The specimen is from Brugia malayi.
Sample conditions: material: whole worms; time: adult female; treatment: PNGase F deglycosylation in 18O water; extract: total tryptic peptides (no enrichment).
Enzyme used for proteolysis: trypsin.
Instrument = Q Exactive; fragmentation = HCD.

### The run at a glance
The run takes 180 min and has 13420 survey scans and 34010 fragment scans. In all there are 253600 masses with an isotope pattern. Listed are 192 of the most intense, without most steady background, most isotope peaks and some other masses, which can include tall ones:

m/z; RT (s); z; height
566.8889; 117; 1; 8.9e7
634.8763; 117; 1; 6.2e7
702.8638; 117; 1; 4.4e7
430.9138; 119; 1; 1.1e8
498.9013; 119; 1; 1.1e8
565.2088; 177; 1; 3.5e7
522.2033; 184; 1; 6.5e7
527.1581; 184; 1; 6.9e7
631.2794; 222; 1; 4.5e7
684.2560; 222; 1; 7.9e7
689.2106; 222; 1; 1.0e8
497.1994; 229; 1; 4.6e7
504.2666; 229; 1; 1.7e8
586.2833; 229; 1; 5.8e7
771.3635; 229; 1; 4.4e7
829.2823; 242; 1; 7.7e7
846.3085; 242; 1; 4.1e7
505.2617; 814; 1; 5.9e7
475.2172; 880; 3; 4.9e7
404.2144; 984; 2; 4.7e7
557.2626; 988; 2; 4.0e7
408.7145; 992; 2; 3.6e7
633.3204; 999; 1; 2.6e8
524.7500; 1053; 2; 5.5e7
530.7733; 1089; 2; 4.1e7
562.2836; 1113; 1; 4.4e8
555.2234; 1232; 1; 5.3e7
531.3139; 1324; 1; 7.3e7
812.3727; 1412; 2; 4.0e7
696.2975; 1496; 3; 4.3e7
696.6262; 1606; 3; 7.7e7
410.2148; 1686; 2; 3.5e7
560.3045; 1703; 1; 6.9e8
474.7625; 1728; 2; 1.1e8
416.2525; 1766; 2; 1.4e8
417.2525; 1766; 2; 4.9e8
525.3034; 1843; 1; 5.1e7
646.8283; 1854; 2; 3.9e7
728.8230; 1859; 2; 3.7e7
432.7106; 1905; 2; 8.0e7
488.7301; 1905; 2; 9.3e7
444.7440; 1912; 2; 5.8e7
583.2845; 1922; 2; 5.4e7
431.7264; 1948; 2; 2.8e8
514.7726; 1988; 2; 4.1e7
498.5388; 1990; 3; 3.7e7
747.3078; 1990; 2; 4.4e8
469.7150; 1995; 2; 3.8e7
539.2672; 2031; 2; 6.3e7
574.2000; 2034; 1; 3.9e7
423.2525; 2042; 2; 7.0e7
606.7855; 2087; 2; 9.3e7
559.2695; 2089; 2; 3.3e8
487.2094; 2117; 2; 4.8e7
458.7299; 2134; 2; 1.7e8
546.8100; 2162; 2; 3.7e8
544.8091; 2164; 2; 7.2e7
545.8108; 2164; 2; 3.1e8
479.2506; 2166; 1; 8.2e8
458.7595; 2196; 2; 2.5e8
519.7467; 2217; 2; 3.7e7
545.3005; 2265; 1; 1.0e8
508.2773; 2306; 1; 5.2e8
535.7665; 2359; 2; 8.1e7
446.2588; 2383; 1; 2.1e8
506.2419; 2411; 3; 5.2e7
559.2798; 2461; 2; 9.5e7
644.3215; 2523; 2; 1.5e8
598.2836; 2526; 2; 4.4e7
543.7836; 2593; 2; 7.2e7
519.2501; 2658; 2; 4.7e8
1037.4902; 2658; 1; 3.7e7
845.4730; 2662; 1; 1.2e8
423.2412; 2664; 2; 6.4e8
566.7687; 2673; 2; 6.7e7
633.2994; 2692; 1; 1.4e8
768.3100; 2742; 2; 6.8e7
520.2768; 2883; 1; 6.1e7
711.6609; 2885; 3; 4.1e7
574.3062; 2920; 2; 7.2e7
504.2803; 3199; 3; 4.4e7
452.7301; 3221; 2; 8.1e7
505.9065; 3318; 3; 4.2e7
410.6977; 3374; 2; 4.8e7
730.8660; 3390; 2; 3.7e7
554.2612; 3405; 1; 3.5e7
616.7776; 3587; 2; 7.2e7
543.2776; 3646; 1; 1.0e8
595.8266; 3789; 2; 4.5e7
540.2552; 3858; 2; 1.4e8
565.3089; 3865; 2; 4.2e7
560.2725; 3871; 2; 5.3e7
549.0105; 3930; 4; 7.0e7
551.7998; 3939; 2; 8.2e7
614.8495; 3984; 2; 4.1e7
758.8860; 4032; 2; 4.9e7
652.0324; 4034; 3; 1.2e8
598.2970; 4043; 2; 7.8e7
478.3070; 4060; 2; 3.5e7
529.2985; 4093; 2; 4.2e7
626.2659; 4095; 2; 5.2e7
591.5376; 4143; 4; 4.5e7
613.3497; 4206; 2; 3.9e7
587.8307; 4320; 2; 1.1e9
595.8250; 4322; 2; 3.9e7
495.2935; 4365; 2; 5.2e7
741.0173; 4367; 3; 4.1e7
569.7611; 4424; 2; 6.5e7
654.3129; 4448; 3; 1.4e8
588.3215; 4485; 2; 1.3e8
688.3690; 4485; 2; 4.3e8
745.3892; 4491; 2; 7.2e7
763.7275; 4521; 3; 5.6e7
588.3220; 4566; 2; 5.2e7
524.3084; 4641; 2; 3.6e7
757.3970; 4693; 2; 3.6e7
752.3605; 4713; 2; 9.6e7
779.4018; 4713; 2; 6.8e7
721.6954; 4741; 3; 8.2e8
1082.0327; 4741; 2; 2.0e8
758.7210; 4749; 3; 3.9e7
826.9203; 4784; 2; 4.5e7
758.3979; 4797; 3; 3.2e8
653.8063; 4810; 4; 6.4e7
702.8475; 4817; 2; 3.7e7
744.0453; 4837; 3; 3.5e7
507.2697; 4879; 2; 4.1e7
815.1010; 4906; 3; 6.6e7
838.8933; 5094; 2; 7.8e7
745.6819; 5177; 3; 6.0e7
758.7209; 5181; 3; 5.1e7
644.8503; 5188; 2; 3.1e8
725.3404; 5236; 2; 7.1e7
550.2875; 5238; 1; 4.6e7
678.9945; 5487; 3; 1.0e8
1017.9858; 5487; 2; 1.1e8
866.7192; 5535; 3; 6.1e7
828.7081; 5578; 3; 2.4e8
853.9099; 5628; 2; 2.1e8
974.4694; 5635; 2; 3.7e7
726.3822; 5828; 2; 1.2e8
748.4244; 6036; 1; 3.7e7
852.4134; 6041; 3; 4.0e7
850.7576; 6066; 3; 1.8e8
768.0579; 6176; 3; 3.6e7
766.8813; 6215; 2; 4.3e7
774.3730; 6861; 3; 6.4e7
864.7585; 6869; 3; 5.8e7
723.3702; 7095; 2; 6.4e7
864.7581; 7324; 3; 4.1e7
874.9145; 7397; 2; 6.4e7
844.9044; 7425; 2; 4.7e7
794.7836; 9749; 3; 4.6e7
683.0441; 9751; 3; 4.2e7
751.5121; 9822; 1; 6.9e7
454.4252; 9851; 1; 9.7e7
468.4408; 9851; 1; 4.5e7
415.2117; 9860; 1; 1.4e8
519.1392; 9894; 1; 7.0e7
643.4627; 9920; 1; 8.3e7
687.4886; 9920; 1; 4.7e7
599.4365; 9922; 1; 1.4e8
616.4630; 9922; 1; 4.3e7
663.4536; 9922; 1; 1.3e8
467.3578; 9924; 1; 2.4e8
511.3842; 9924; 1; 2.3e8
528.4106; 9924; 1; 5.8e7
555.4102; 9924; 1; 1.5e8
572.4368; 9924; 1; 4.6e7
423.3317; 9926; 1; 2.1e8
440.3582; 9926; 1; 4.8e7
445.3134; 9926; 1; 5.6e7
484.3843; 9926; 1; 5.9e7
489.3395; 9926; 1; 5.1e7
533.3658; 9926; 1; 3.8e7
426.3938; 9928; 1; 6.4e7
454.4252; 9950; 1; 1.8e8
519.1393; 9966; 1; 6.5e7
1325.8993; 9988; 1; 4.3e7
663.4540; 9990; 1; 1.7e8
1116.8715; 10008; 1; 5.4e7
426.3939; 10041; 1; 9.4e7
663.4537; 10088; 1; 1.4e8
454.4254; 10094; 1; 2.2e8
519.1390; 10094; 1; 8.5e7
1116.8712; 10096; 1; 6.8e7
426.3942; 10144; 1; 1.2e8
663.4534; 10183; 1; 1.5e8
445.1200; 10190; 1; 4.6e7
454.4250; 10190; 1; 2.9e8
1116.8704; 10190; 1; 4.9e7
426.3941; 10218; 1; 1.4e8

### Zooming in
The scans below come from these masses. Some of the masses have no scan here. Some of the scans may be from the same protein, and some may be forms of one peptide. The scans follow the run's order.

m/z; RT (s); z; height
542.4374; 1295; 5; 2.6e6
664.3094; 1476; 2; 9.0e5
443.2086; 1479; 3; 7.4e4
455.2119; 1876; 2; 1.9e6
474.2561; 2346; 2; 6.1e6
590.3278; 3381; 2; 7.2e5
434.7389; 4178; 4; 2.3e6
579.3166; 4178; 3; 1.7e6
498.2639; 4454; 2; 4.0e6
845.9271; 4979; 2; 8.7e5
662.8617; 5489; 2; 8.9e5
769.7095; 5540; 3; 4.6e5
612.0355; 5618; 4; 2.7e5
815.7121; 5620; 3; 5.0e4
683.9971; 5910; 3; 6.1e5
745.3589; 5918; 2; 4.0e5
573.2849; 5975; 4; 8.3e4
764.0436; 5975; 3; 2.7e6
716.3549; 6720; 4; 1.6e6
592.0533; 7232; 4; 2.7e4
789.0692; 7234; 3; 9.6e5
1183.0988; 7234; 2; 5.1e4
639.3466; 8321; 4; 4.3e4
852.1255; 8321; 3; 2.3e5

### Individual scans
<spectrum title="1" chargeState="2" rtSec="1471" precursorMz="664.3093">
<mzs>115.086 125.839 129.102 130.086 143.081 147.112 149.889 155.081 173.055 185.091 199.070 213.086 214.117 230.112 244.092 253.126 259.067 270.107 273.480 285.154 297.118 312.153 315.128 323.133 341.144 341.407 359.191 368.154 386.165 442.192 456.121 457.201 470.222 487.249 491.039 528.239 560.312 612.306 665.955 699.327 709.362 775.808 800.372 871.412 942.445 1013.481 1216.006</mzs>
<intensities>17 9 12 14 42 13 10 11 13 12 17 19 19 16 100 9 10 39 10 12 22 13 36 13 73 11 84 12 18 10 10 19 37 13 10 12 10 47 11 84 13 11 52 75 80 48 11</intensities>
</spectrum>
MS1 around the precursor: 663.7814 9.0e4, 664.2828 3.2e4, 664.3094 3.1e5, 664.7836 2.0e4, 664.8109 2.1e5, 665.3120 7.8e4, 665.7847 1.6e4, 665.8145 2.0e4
Best hit: GDAAAAATPDQPDK (prob. 99%)
Protein: Myosin heavy chain B (MHC B), putative (Bm3307, A0A4E9FJB5)
Assignments:
115.086,internal AA-CO
129.102,y1-H2O
130.086,y1-NH3
143.081,internal AA
147.112,y1
173.055,b2
185.091,internal PD-CO
213.086,internal PD
214.117,internal AAA
244.092,b3
285.154,internal AAAA
297.118,b4-H2O
315.128,b4
341.144,internal PDQ
359.191,y3
368.154,b5-H2O
386.165,b5
442.192,internal TPDQ
457.201,b6
470.222,y4-NH3
487.249,y4
528.239,b7
699.327,y6
800.372,y7
871.412,y8
942.445,y9
1013.481,y10

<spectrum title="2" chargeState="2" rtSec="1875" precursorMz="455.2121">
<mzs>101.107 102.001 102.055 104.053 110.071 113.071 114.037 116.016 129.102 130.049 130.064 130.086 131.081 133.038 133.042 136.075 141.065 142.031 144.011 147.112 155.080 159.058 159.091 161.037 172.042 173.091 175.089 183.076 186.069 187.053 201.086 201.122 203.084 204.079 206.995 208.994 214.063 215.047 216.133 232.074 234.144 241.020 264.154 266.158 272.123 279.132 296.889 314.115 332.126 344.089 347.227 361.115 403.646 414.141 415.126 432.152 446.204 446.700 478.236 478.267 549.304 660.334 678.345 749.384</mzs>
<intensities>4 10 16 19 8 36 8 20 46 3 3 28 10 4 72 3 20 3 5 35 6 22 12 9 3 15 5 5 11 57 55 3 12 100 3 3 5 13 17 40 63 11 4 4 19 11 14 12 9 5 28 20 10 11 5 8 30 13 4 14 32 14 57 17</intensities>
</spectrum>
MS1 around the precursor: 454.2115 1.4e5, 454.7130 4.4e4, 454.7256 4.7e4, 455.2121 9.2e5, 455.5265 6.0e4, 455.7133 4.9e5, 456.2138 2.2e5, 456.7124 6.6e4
Best hit: C[Carbamidomethyl]AEAMLSK (prob. 99%)
Protein: Myosin heavy chain B (MHC B), putative (Bm3307, A0A4E9FJB5)
Assignments:
101.107,immonium K
102.055,immonium E
104.053,immonium M
129.102,y1-H2O
130.086,y1-NH3
133.042,a1
147.112,y1
173.091,internal AE-CO
175.089,internal AM-CO
183.076,internal AE-H2O
201.086,internal AE
201.122,internal LS
203.084,internal AM
204.079,a2
214.063,b2-H2O
216.133,y2-H2O
232.074,b2
234.144,y2
272.123,internal AEA
314.115,internal EAM-H2O
332.126,internal EAM
347.227,y3
361.115,b3
414.141,b4-H2O
432.152,b4
446.204,precursor-H2O 2+
446.700,precursor-NH3 2+
478.267,y4
549.304,y5
660.334,y6-H2O
678.345,y6
749.384,y7

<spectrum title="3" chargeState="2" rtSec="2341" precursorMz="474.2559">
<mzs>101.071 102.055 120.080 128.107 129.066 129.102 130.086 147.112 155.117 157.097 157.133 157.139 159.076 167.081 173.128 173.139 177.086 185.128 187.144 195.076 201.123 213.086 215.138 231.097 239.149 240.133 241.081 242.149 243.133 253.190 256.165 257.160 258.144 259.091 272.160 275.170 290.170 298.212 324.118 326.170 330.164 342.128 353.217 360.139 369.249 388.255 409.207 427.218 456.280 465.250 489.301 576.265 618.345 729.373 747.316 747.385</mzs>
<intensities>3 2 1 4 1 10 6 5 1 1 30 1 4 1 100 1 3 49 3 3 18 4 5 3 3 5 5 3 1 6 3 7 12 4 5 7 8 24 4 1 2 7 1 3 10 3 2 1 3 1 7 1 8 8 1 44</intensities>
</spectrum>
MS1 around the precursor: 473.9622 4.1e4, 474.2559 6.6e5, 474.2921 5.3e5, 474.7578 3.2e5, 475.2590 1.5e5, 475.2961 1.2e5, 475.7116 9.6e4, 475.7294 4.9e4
Best hit: SLEETLQK (prob. 99%)
Protein: Myosin heavy chain B (MHC B), putative (Bm3307, A0A4E9FJB5)
Assignments:
101.071,immonium Q
102.055,immonium E
129.102,y1-H2O
130.086,y1-NH3
147.112,y1
173.128,a2
187.144,internal TL-CO
201.123,b2
213.086,internal ET-H2O
215.138,internal TL
231.097,internal ET
241.081,internal EE-H2O
242.149,internal LQ
243.133,internal LE
257.160,y2-H2O
258.144,y2-NH3
259.091,internal EE
275.170,y2
330.164,b3
342.128,internal EET-H2O
360.139,internal EET
388.255,y3
465.250,precursor-H2O 2+
489.301,y4
618.345,y5
729.373,y6-H2O
747.385,y6

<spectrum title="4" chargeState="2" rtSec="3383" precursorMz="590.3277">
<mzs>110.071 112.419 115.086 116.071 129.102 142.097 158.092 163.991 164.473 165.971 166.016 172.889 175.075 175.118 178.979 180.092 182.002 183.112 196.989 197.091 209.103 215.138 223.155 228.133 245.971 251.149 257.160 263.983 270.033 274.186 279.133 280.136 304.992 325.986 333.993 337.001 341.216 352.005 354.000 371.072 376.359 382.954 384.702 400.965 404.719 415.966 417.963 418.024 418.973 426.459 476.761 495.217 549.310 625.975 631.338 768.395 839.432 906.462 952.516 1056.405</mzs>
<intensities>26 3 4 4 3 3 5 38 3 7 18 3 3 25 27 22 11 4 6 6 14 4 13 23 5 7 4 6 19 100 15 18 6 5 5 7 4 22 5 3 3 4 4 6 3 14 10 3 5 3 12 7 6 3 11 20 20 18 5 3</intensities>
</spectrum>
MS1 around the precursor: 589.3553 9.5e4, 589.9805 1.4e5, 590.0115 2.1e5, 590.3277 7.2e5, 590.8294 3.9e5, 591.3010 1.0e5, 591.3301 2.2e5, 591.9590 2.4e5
Best hit: AGVLAHLEDVR (prob. 99%)
Protein: Myosin heavy chain B (MHC B), putative (Bm3307, A0A4E9FJB5)
Assignments:
110.071,immonium H
158.092,y1-NH3
175.118,y1
209.103,internal AH
223.155,internal HL-CO
228.133,b3
251.149,internal HL
257.160,y2-NH3
274.186,y2
341.216,b4
384.702,y6 2+
476.761,y8 2+
495.217,internal HLED
549.310,b6
631.338,y5
768.395,y6
839.432,y7
906.462,b9
952.516,y8

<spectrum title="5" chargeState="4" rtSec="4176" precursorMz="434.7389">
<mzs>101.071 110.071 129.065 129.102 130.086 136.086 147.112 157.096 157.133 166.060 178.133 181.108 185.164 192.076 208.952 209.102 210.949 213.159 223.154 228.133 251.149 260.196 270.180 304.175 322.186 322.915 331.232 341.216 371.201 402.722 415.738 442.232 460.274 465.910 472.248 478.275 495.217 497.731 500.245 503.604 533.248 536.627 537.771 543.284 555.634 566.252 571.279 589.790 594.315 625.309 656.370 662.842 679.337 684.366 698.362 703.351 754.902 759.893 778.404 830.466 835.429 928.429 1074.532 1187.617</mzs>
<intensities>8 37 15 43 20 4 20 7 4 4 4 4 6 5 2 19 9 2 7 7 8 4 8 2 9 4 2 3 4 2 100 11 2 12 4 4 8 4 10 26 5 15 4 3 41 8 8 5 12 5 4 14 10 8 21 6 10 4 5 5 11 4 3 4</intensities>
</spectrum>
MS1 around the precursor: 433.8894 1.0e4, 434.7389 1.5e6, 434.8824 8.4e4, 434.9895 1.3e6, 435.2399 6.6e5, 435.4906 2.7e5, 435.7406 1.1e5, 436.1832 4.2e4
Relative to scan 4, this peptide measures about 556.29 Da heavier. Recurring here: that scan's b3 and b4. Moved by the same mass, divided by the ion's charge: that scan's y2 to 830.466 (y7 here), y5 to 1187.617 (y10 here), y6 2+ to 662.842 (y11 2+ here), y8 2+ to 754.902 (y13 2+ here).
Best hit: AGVLAHLEDVRDEALK (prob. 99%)
Protein: Myosin heavy chain B (MHC B), putative (Bm3307, A0A4E9FJB5)
Assignments:
101.071,a2
110.071,immonium H
129.065,b2
129.102,y1-H2O
130.086,y1-NH3
147.112,y1
157.096,internal GV
181.108,internal AH-CO
185.164,internal VL-CO
209.102,internal AH
213.159,internal VL
223.154,internal HL-CO
228.133,b3
251.149,internal HL
260.196,y2
270.180,internal GVL
322.186,internal LAH
331.232,y3
341.216,b4
371.201,internal DVR
402.722,y14 4+
415.738,y7 2+
442.232,y11 3+
460.274,y4
465.910,y12 3+
495.217,internal HLED
500.245,internal EDVR
503.604,y13 3+
536.627,y14 3+
537.771,y9 2+
555.634,y15 3+
594.315,y10 2+
662.842,y11 2+
698.362,y12 2+
703.351,b13 2+
754.902,y13 2+
830.466,y7
1074.532,y9
1187.617,y10

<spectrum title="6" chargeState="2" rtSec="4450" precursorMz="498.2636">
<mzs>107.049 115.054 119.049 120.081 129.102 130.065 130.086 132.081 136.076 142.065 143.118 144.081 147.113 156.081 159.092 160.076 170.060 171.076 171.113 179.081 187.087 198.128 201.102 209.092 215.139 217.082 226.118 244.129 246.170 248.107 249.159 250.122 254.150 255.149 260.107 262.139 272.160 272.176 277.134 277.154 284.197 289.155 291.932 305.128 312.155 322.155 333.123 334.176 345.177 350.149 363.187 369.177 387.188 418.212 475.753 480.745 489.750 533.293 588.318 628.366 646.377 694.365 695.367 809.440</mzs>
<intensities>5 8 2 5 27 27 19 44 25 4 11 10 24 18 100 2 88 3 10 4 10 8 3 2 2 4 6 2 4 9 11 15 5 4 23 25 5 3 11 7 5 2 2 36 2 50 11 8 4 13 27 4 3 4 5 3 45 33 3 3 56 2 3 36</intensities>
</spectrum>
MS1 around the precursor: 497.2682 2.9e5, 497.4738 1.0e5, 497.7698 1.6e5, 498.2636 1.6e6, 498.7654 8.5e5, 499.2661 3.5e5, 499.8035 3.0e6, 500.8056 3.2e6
Best hit: WYLGLTDK (prob. 99%)
Protein: Myosin heavy chain B (MHC B), putative (Bm3307, A0A4E9FJB5)
Assignments:
129.102,y1-H2O
130.086,y1-NH3
136.076,immonium Y
143.118,internal LG-CO
147.113,y1
159.092,immonium W
171.113,internal LG
215.139,internal LT
217.082,internal TD
244.129,y2-H2O
249.159,internal YL-CO
254.150,internal GLT-H2O
262.139,y2
272.160,internal GLT
277.154,internal YL
284.197,internal LGL
322.155,a2
334.176,internal YLG
345.177,y3-H2O
350.149,b2
363.187,y3
387.188,internal GLTD
489.750,precursor-NH3 2+
533.293,y5
628.366,y6-H2O
646.377,y6
809.440,y7

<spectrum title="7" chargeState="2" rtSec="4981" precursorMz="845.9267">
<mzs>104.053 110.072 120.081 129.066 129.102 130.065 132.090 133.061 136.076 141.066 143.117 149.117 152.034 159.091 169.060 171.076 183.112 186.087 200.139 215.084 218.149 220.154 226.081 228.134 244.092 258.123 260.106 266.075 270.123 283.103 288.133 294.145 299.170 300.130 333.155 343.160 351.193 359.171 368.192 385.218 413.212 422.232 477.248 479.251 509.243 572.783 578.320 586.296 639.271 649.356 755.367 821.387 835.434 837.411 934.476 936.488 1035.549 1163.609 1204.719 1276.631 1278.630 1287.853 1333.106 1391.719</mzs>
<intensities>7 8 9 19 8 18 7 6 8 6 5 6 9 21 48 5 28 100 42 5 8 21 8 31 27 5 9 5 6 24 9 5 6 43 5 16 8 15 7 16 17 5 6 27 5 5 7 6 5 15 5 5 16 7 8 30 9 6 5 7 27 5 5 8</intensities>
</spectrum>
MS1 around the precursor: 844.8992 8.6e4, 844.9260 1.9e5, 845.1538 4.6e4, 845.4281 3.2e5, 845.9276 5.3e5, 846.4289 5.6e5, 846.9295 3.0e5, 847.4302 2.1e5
Best hit: GQNIDQVTWAVGAMAK via the M+2 peak (prob. 80%)
Protein: Myosin heavy chain B (MHC B), putative (Bm3307, A0A4E9FJB5), if the peptide is right
Assignments:
104.053,immonium M
129.102,y1-H2O
159.091,immonium W
169.060,b2-NH3
186.087,b2
200.139,y2-H2O
218.149,y2
228.134,internal AVG
260.106,internal GAM
283.103,b3-NH3
299.170,internal AVGA
300.130,b3
343.160,internal NID
359.171,internal TWA
385.218,a4
413.212,b4
477.248,y5
639.271,b6-NH3
755.367,b7
934.476,y9
1276.631,y12

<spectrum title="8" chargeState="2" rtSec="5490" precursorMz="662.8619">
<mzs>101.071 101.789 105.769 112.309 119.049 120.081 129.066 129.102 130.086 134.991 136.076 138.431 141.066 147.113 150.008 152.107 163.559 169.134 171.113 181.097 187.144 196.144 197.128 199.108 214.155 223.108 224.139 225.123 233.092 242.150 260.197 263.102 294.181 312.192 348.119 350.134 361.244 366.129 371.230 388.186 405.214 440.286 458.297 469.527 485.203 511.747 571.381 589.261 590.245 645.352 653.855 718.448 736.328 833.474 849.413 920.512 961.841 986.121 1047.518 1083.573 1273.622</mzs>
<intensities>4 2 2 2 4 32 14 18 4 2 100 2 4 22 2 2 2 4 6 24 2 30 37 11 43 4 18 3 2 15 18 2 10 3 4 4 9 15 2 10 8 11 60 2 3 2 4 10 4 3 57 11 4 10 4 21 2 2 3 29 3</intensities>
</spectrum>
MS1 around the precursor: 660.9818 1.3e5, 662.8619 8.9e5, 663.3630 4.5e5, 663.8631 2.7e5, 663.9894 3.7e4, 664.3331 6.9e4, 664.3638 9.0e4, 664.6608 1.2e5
Best hit: QLYSDFIPTLK (prob. 99%)
Protein: Myosin heavy chain B (MHC B), putative (Bm3307, A0A4E9FJB5)
Assignments:
101.071,a1
120.081,immonium F
129.102,y1-H2O
130.086,y1-NH3
136.076,immonium Y
147.113,y1
171.113,internal PT-CO
181.097,internal PT-H2O
199.108,internal PT
214.155,a2
224.139,b2-H2O
225.123,b2-NH3
242.150,b2
260.197,y2
263.102,internal DF
294.181,internal IPT-H2O
312.192,internal IPT
348.119,internal YSD-H2O
350.134,internal SDF
361.244,y3
366.129,internal YSD
388.186,b3-NH3
405.214,b3
440.286,y4-H2O
458.297,y4
571.381,y5
589.261,b5-H2O
590.245,b5-NH3
653.855,precursor-H2O 2+
718.448,y6
736.328,b6-H2O
833.474,y7
849.413,b7-H2O
920.512,y8
1047.518,b9-H2O
1083.573,y9

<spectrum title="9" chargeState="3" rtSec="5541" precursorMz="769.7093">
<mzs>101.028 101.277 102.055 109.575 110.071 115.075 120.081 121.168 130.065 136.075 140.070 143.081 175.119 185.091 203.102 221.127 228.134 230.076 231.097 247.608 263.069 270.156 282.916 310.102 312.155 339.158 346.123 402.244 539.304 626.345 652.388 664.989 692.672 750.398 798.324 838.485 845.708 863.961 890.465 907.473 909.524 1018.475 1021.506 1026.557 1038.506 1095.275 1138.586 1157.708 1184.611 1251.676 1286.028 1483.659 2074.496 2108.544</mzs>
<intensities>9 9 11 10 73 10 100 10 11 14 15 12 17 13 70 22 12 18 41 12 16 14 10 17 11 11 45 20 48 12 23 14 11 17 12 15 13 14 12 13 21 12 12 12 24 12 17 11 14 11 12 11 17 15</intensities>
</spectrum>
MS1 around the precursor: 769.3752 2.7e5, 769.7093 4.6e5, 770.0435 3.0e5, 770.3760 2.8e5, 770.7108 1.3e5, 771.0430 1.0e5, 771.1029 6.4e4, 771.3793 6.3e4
Best hit: TEDM[Oxidation]SNLTFLNDASVLHNLR via the M+1 peak (prob. 99%)
Protein: Myosin heavy chain B (MHC B), putative (Bm3307, A0A4E9FJB5)
Assignments:
102.055,immonium E
110.071,immonium H
120.081,immonium F
175.119,y1
203.102,a2
228.134,internal NL
230.076,internal ND
231.097,b2
263.069,internal DM[Oxidation]
270.156,y4 2+
346.123,b3
402.244,y3
539.304,y4
626.345,y11 2+
652.388,y5
692.672,y18 3+
750.398,y13 2+
838.485,y7
863.961,y15 2+
907.473,y16 2+
909.524,y8
1038.506,y18 2+
1138.586,y10
1251.676,y11

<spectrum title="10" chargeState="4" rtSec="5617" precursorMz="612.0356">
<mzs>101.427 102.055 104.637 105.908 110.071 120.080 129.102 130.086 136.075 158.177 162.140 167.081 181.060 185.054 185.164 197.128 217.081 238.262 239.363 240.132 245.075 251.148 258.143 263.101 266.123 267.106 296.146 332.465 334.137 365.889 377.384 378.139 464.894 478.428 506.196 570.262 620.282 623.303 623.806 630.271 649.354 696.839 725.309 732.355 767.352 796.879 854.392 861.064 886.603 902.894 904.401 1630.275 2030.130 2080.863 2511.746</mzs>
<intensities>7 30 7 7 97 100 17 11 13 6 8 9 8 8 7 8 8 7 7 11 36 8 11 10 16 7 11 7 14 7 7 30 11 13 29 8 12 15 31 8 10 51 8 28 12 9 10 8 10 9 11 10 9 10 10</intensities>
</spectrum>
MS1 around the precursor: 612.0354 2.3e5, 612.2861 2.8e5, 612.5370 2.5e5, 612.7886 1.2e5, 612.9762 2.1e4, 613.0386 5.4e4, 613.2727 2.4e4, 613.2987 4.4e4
Best hit: EEHQLTDEAFDILHFSQEEK (prob. 90%)
Protein: Myosin heavy chain B (MHC B), putative (Bm3307, A0A4E9FJB5)
Assignments:
102.055,a1
110.071,immonium H
120.080,immonium F
129.102,y1-H2O
130.086,y1-NH3
217.081,internal TD
245.075,internal DE
251.148,internal LH
258.143,y2-H2O
263.101,internal FD
266.123,internal HQ
267.106,internal EH
334.137,internal AFD
378.139,b3-H2O
464.894,y11 3+
506.196,b4-H2O
620.282,y5
623.303,y10 2+
696.839,y11 2+
732.355,y12 2+
767.352,y6
796.879,y13 2+
854.392,y14 2+
904.401,y7

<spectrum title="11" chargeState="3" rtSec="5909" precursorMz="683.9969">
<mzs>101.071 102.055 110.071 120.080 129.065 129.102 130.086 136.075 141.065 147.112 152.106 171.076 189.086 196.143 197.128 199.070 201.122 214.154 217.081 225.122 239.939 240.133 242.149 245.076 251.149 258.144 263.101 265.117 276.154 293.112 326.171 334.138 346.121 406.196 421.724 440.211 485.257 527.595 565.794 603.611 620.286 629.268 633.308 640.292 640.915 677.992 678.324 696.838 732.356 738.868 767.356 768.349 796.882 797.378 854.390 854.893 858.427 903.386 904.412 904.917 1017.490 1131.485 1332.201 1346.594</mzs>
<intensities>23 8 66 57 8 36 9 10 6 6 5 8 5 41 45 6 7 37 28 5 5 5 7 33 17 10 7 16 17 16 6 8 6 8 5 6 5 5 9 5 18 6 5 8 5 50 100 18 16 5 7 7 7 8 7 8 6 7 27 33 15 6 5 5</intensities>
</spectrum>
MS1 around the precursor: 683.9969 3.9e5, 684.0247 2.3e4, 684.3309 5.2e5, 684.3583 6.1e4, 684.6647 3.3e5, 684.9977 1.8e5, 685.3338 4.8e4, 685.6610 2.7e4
Compared with scan 10, this peptide measures about 395.14 Da lighter. Recurring here: that scan's y5, y6, y7, y11 2+, y12 2+, y13 2+ and y14 2+.
Best hit: QLTDEAFDILHFSQEEK (prob. 99%)
Protein: Myosin heavy chain B (MHC B), putative (Bm3307, A0A4E9FJB5)
Assignments:
101.071,a1
102.055,immonium E
110.071,immonium H
120.080,immonium F
129.102,y1-H2O
130.086,y1-NH3
147.112,y1
189.086,internal TD-CO
199.070,internal TD-H2O
214.154,a2
217.081,internal TD
225.122,b2-NH3
242.149,b2
245.076,internal DE
251.149,internal LH
258.144,y2-H2O
263.101,internal FD
276.154,y2
326.171,b3-NH3
334.138,internal AFD
346.121,internal TDE
440.211,b4-H2O
565.794,y9 2+
603.611,y15 3+
620.286,y5
633.308,b11-H2O 2+
640.292,b6-H2O
677.992,precursor-H2O 3+
678.324,precursor-NH3 3+
696.838,y11 2+
732.356,y12 2+
767.356,y6
796.882,y13 2+
797.378,y13 2+ iso1
854.390,y14 2+
854.893,y14 2+ iso1
904.412,y7
904.917,y15 2+
1017.490,y8

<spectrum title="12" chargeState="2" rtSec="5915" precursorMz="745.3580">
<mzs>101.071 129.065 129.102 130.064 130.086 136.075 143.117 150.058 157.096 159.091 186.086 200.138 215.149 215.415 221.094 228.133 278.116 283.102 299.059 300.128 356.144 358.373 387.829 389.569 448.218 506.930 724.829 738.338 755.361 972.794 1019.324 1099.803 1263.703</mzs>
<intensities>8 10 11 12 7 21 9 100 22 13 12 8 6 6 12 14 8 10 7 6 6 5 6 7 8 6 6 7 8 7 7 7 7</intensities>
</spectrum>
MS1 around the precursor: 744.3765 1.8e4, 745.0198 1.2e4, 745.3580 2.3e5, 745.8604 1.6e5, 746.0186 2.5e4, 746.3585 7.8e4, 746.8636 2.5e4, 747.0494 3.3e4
Best hit: GQNIDQVTWAVGAM (prob. 99%)
Protein: Myosin heavy chain B (MHC B), putative (Bm3307, A0A4E9FJB5)
Assignments:
101.071,immonium Q
129.065,internal GA
129.102,internal VG-CO
150.058,y1
157.096,internal VG
159.091,immonium W
186.086,b2
200.138,internal NI-CO
221.094,y2
228.133,internal NI
278.116,y3
283.102,b3-NH3
300.128,b3
448.218,y5
738.338,b7-NH3
755.361,b7

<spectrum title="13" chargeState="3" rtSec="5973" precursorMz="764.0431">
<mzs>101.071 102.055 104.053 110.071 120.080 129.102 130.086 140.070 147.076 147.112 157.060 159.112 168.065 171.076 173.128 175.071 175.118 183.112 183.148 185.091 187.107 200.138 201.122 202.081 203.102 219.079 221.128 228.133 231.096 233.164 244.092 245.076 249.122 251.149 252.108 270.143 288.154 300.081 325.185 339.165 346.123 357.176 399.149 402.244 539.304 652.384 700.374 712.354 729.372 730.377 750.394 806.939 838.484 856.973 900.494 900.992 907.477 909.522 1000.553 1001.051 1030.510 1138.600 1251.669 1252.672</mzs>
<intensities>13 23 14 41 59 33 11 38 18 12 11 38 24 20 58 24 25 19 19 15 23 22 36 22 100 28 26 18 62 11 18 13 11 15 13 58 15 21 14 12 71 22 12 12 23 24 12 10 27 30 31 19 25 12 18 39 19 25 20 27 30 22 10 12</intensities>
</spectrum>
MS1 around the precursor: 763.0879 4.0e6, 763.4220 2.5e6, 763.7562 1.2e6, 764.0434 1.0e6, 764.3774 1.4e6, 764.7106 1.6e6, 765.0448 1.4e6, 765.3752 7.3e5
Best hit: TEDMSNLTFLNDASVLHNLR (prob. 99%)
Protein: Myosin heavy chain B (MHC B), putative (Bm3307, A0A4E9FJB5)
Assignments:
102.055,immonium E
104.053,immonium M
110.071,immonium H
120.080,immonium F
175.118,y1
203.102,a2
231.096,b2
346.123,b3
402.244,y3
539.304,y4
652.384,y5
750.394,y13 2+
806.939,y14 2+
838.484,y7
907.477,y16 2+
909.522,y8
1030.510,y18 2+
1138.600,y10
1251.669,y11
1252.672,y11 iso1

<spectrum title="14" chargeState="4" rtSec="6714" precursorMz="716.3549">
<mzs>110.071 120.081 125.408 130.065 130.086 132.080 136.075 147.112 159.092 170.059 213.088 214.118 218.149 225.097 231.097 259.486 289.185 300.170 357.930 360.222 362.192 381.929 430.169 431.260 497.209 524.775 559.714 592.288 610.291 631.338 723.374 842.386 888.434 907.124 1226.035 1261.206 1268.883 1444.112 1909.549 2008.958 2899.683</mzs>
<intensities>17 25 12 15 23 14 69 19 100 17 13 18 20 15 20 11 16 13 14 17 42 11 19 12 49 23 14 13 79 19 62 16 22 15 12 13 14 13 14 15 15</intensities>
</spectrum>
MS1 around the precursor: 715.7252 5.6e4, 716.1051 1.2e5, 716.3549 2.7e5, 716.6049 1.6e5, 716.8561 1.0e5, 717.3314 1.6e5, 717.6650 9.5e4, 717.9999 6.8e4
Best hit: HSTGNLLLTEIWQDYTTQEEAAAAAK via the M+1 peak (prob. 90%)
Protein: Myosin heavy chain B (MHC B), putative (Bm3307, A0A4E9FJB5)
Assignments:
110.071,immonium H
130.086,y1-NH3
136.075,immonium Y
147.112,y1
159.092,immonium W
213.088,internal TE-H2O
214.118,internal AAA
218.149,y2
225.097,b2
231.097,internal TE
289.185,y3
300.170,internal IW
360.222,y4
362.192,b7 2+
430.169,internal WQD
431.260,y5
497.209,b5
524.775,b10-H2O 2+
610.291,b6
631.338,y7
723.374,b7
888.434,y9

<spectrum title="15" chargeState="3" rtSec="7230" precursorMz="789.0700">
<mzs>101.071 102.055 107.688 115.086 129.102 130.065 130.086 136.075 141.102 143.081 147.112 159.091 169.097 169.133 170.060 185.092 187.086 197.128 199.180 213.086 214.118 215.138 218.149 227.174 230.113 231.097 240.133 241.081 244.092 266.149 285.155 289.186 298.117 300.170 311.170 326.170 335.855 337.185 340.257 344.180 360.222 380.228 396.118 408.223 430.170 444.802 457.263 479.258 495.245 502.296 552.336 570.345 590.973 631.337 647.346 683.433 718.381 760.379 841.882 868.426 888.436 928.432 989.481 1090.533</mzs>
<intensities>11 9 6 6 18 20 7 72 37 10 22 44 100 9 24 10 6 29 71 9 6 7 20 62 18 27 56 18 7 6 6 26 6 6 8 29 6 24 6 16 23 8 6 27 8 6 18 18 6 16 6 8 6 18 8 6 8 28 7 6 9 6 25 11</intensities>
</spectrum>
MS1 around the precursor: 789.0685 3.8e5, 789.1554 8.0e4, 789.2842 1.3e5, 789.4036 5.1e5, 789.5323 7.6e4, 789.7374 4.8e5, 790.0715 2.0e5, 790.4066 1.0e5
Best hit: LLLTEIWQDYTTQEEAAAAAK (prob. 99%)
Protein: Myosin heavy chain B (MHC B), putative (Bm3307, A0A4E9FJB5)
Assignments:
101.071,immonium Q
102.055,immonium E
115.086,internal AA-CO
129.102,y1-H2O
130.086,y1-NH3
136.075,immonium Y
143.081,internal AA
147.112,y1
159.091,immonium W
197.128,internal LT-H2O
199.180,a2
213.086,internal TE-H2O
214.118,internal AAA
215.138,internal LT
218.149,y2
227.174,b2
230.113,internal TQ
231.097,internal TE
244.092,internal QD
285.155,internal AAAA
289.186,y3
300.170,internal IW
326.170,internal LTE-H2O
340.257,b3
344.180,internal LTE
360.222,y4
430.170,internal WQD
457.263,internal LLTE
495.245,y10 2+
502.296,y6
552.336,b5-H2O
570.345,b5
631.337,y7
683.433,b6
760.379,y8
841.882,y15 2+
888.436,y9
989.481,y10
1090.533,y11

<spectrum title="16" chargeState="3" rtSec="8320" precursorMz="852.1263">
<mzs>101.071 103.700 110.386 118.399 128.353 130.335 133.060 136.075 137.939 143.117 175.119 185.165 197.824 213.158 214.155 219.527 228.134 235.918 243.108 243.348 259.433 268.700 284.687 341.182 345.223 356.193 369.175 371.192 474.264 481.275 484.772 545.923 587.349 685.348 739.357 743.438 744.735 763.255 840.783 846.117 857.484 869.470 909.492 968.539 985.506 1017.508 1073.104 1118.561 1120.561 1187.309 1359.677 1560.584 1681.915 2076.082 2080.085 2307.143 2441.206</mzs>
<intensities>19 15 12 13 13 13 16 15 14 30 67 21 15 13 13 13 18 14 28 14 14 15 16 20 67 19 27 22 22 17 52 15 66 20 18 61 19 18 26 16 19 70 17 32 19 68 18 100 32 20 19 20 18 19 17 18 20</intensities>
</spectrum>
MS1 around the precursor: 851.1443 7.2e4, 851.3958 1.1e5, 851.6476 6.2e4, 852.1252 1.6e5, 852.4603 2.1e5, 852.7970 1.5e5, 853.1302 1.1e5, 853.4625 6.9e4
Best hit: QSGLLDAALVLNQLTC[Carbamidomethyl]NGVLEGIR (prob. 90%)
Protein: Myosin heavy chain B (MHC B), putative (Bm3307, A0A4E9FJB5)
Assignments:
101.071,a1
175.119,y1
185.165,internal LV-CO
213.158,internal LV
228.134,internal LN
243.108,internal NQ
345.223,y3
356.193,internal LNQ
369.175,b4-NH3
371.192,internal LDAA
474.264,y4
481.275,b5-H2O
587.349,y5
685.348,b7
739.357,b8-NH3
743.438,y7
846.117,precursor-H2O 3+
857.484,y8
869.470,b9
968.539,b10
1017.508,y9
1118.561,y10

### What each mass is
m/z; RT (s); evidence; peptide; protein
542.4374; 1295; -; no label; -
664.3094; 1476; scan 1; GDAAAAATPDQPDK; Myosin heavy chain B (MHC B), putative (A0A4E9FJB5)
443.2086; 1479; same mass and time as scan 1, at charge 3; GDAAAAATPDQPDK; Myosin heavy chain B (MHC B), putative (A0A4E9FJB5)
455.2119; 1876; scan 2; C[Carbamidomethyl]AEAMLSK; Myosin heavy chain B (MHC B), putative (A0A4E9FJB5)
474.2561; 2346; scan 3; SLEETLQK; Myosin heavy chain B (MHC B), putative (A0A4E9FJB5)
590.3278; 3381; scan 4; AGVLAHLEDVR; Myosin heavy chain B (MHC B), putative (A0A4E9FJB5)
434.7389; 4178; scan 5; AGVLAHLEDVRDEALK; Myosin heavy chain B (MHC B), putative (A0A4E9FJB5)
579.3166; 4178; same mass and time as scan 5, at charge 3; AGVLAHLEDVRDEALK; Myosin heavy chain B (MHC B), putative (A0A4E9FJB5)
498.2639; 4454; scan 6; WYLGLTDK; Myosin heavy chain B (MHC B), putative (A0A4E9FJB5)
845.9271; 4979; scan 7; GQNIDQVTWAVGAMAK via the M+2 peak (uncertain); Myosin heavy chain B (MHC B), putative (A0A4E9FJB5), if the peptide is right
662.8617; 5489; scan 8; QLYSDFIPTLK; Myosin heavy chain B (MHC B), putative (A0A4E9FJB5)
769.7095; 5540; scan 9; TEDM[Oxidation]SNLTFLNDASVLHNLR via the M+1 peak; Myosin heavy chain B (MHC B), putative (A0A4E9FJB5)
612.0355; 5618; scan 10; EEHQLTDEAFDILHFSQEEK; Myosin heavy chain B (MHC B), putative (A0A4E9FJB5)
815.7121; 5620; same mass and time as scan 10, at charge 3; EEHQLTDEAFDILHFSQEEK; Myosin heavy chain B (MHC B), putative (A0A4E9FJB5)
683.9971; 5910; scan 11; QLTDEAFDILHFSQEEK; Myosin heavy chain B (MHC B), putative (A0A4E9FJB5)
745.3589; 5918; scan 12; GQNIDQVTWAVGAM; Myosin heavy chain B (MHC B), putative (A0A4E9FJB5)
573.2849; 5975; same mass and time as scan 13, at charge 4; TEDMSNLTFLNDASVLHNLR; Myosin heavy chain B (MHC B), putative (A0A4E9FJB5)
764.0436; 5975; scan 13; TEDMSNLTFLNDASVLHNLR; Myosin heavy chain B (MHC B), putative (A0A4E9FJB5)
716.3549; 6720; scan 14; HSTGNLLLTEIWQDYTTQEEAAAAAK via the M+1 peak; Myosin heavy chain B (MHC B), putative (A0A4E9FJB5)
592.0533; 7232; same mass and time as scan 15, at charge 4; LLLTEIWQDYTTQEEAAAAAK; Myosin heavy chain B (MHC B), putative (A0A4E9FJB5)
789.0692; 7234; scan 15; LLLTEIWQDYTTQEEAAAAAK; Myosin heavy chain B (MHC B), putative (A0A4E9FJB5)
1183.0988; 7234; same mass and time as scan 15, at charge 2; LLLTEIWQDYTTQEEAAAAAK; Myosin heavy chain B (MHC B), putative (A0A4E9FJB5)
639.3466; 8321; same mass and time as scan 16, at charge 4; QSGLLDAALVLNQLTC[Carbamidomethyl]NGVLEGIR; Myosin heavy chain B (MHC B), putative (A0A4E9FJB5)
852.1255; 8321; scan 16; QSGLLDAALVLNQLTC[Carbamidomethyl]NGVLEGIR; Myosin heavy chain B (MHC B), putative (A0A4E9FJB5)

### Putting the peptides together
- Scans 1, 2, 3, 4, 5, 6, 8, 9, 10, 11, 12, 13, 14, 15 and 16: 14 peptides of Myosin heavy chain B (MHC B), putative (Bm3307, A0A4E9FJB5). These scans cover residues 83-102, 201-214, 291-301, 330-349, 417-430, 616-641, 692-715, 751-758, 781-796, 808-815 and 872-879 of its 1970 residues. Scan 7 may belong here too.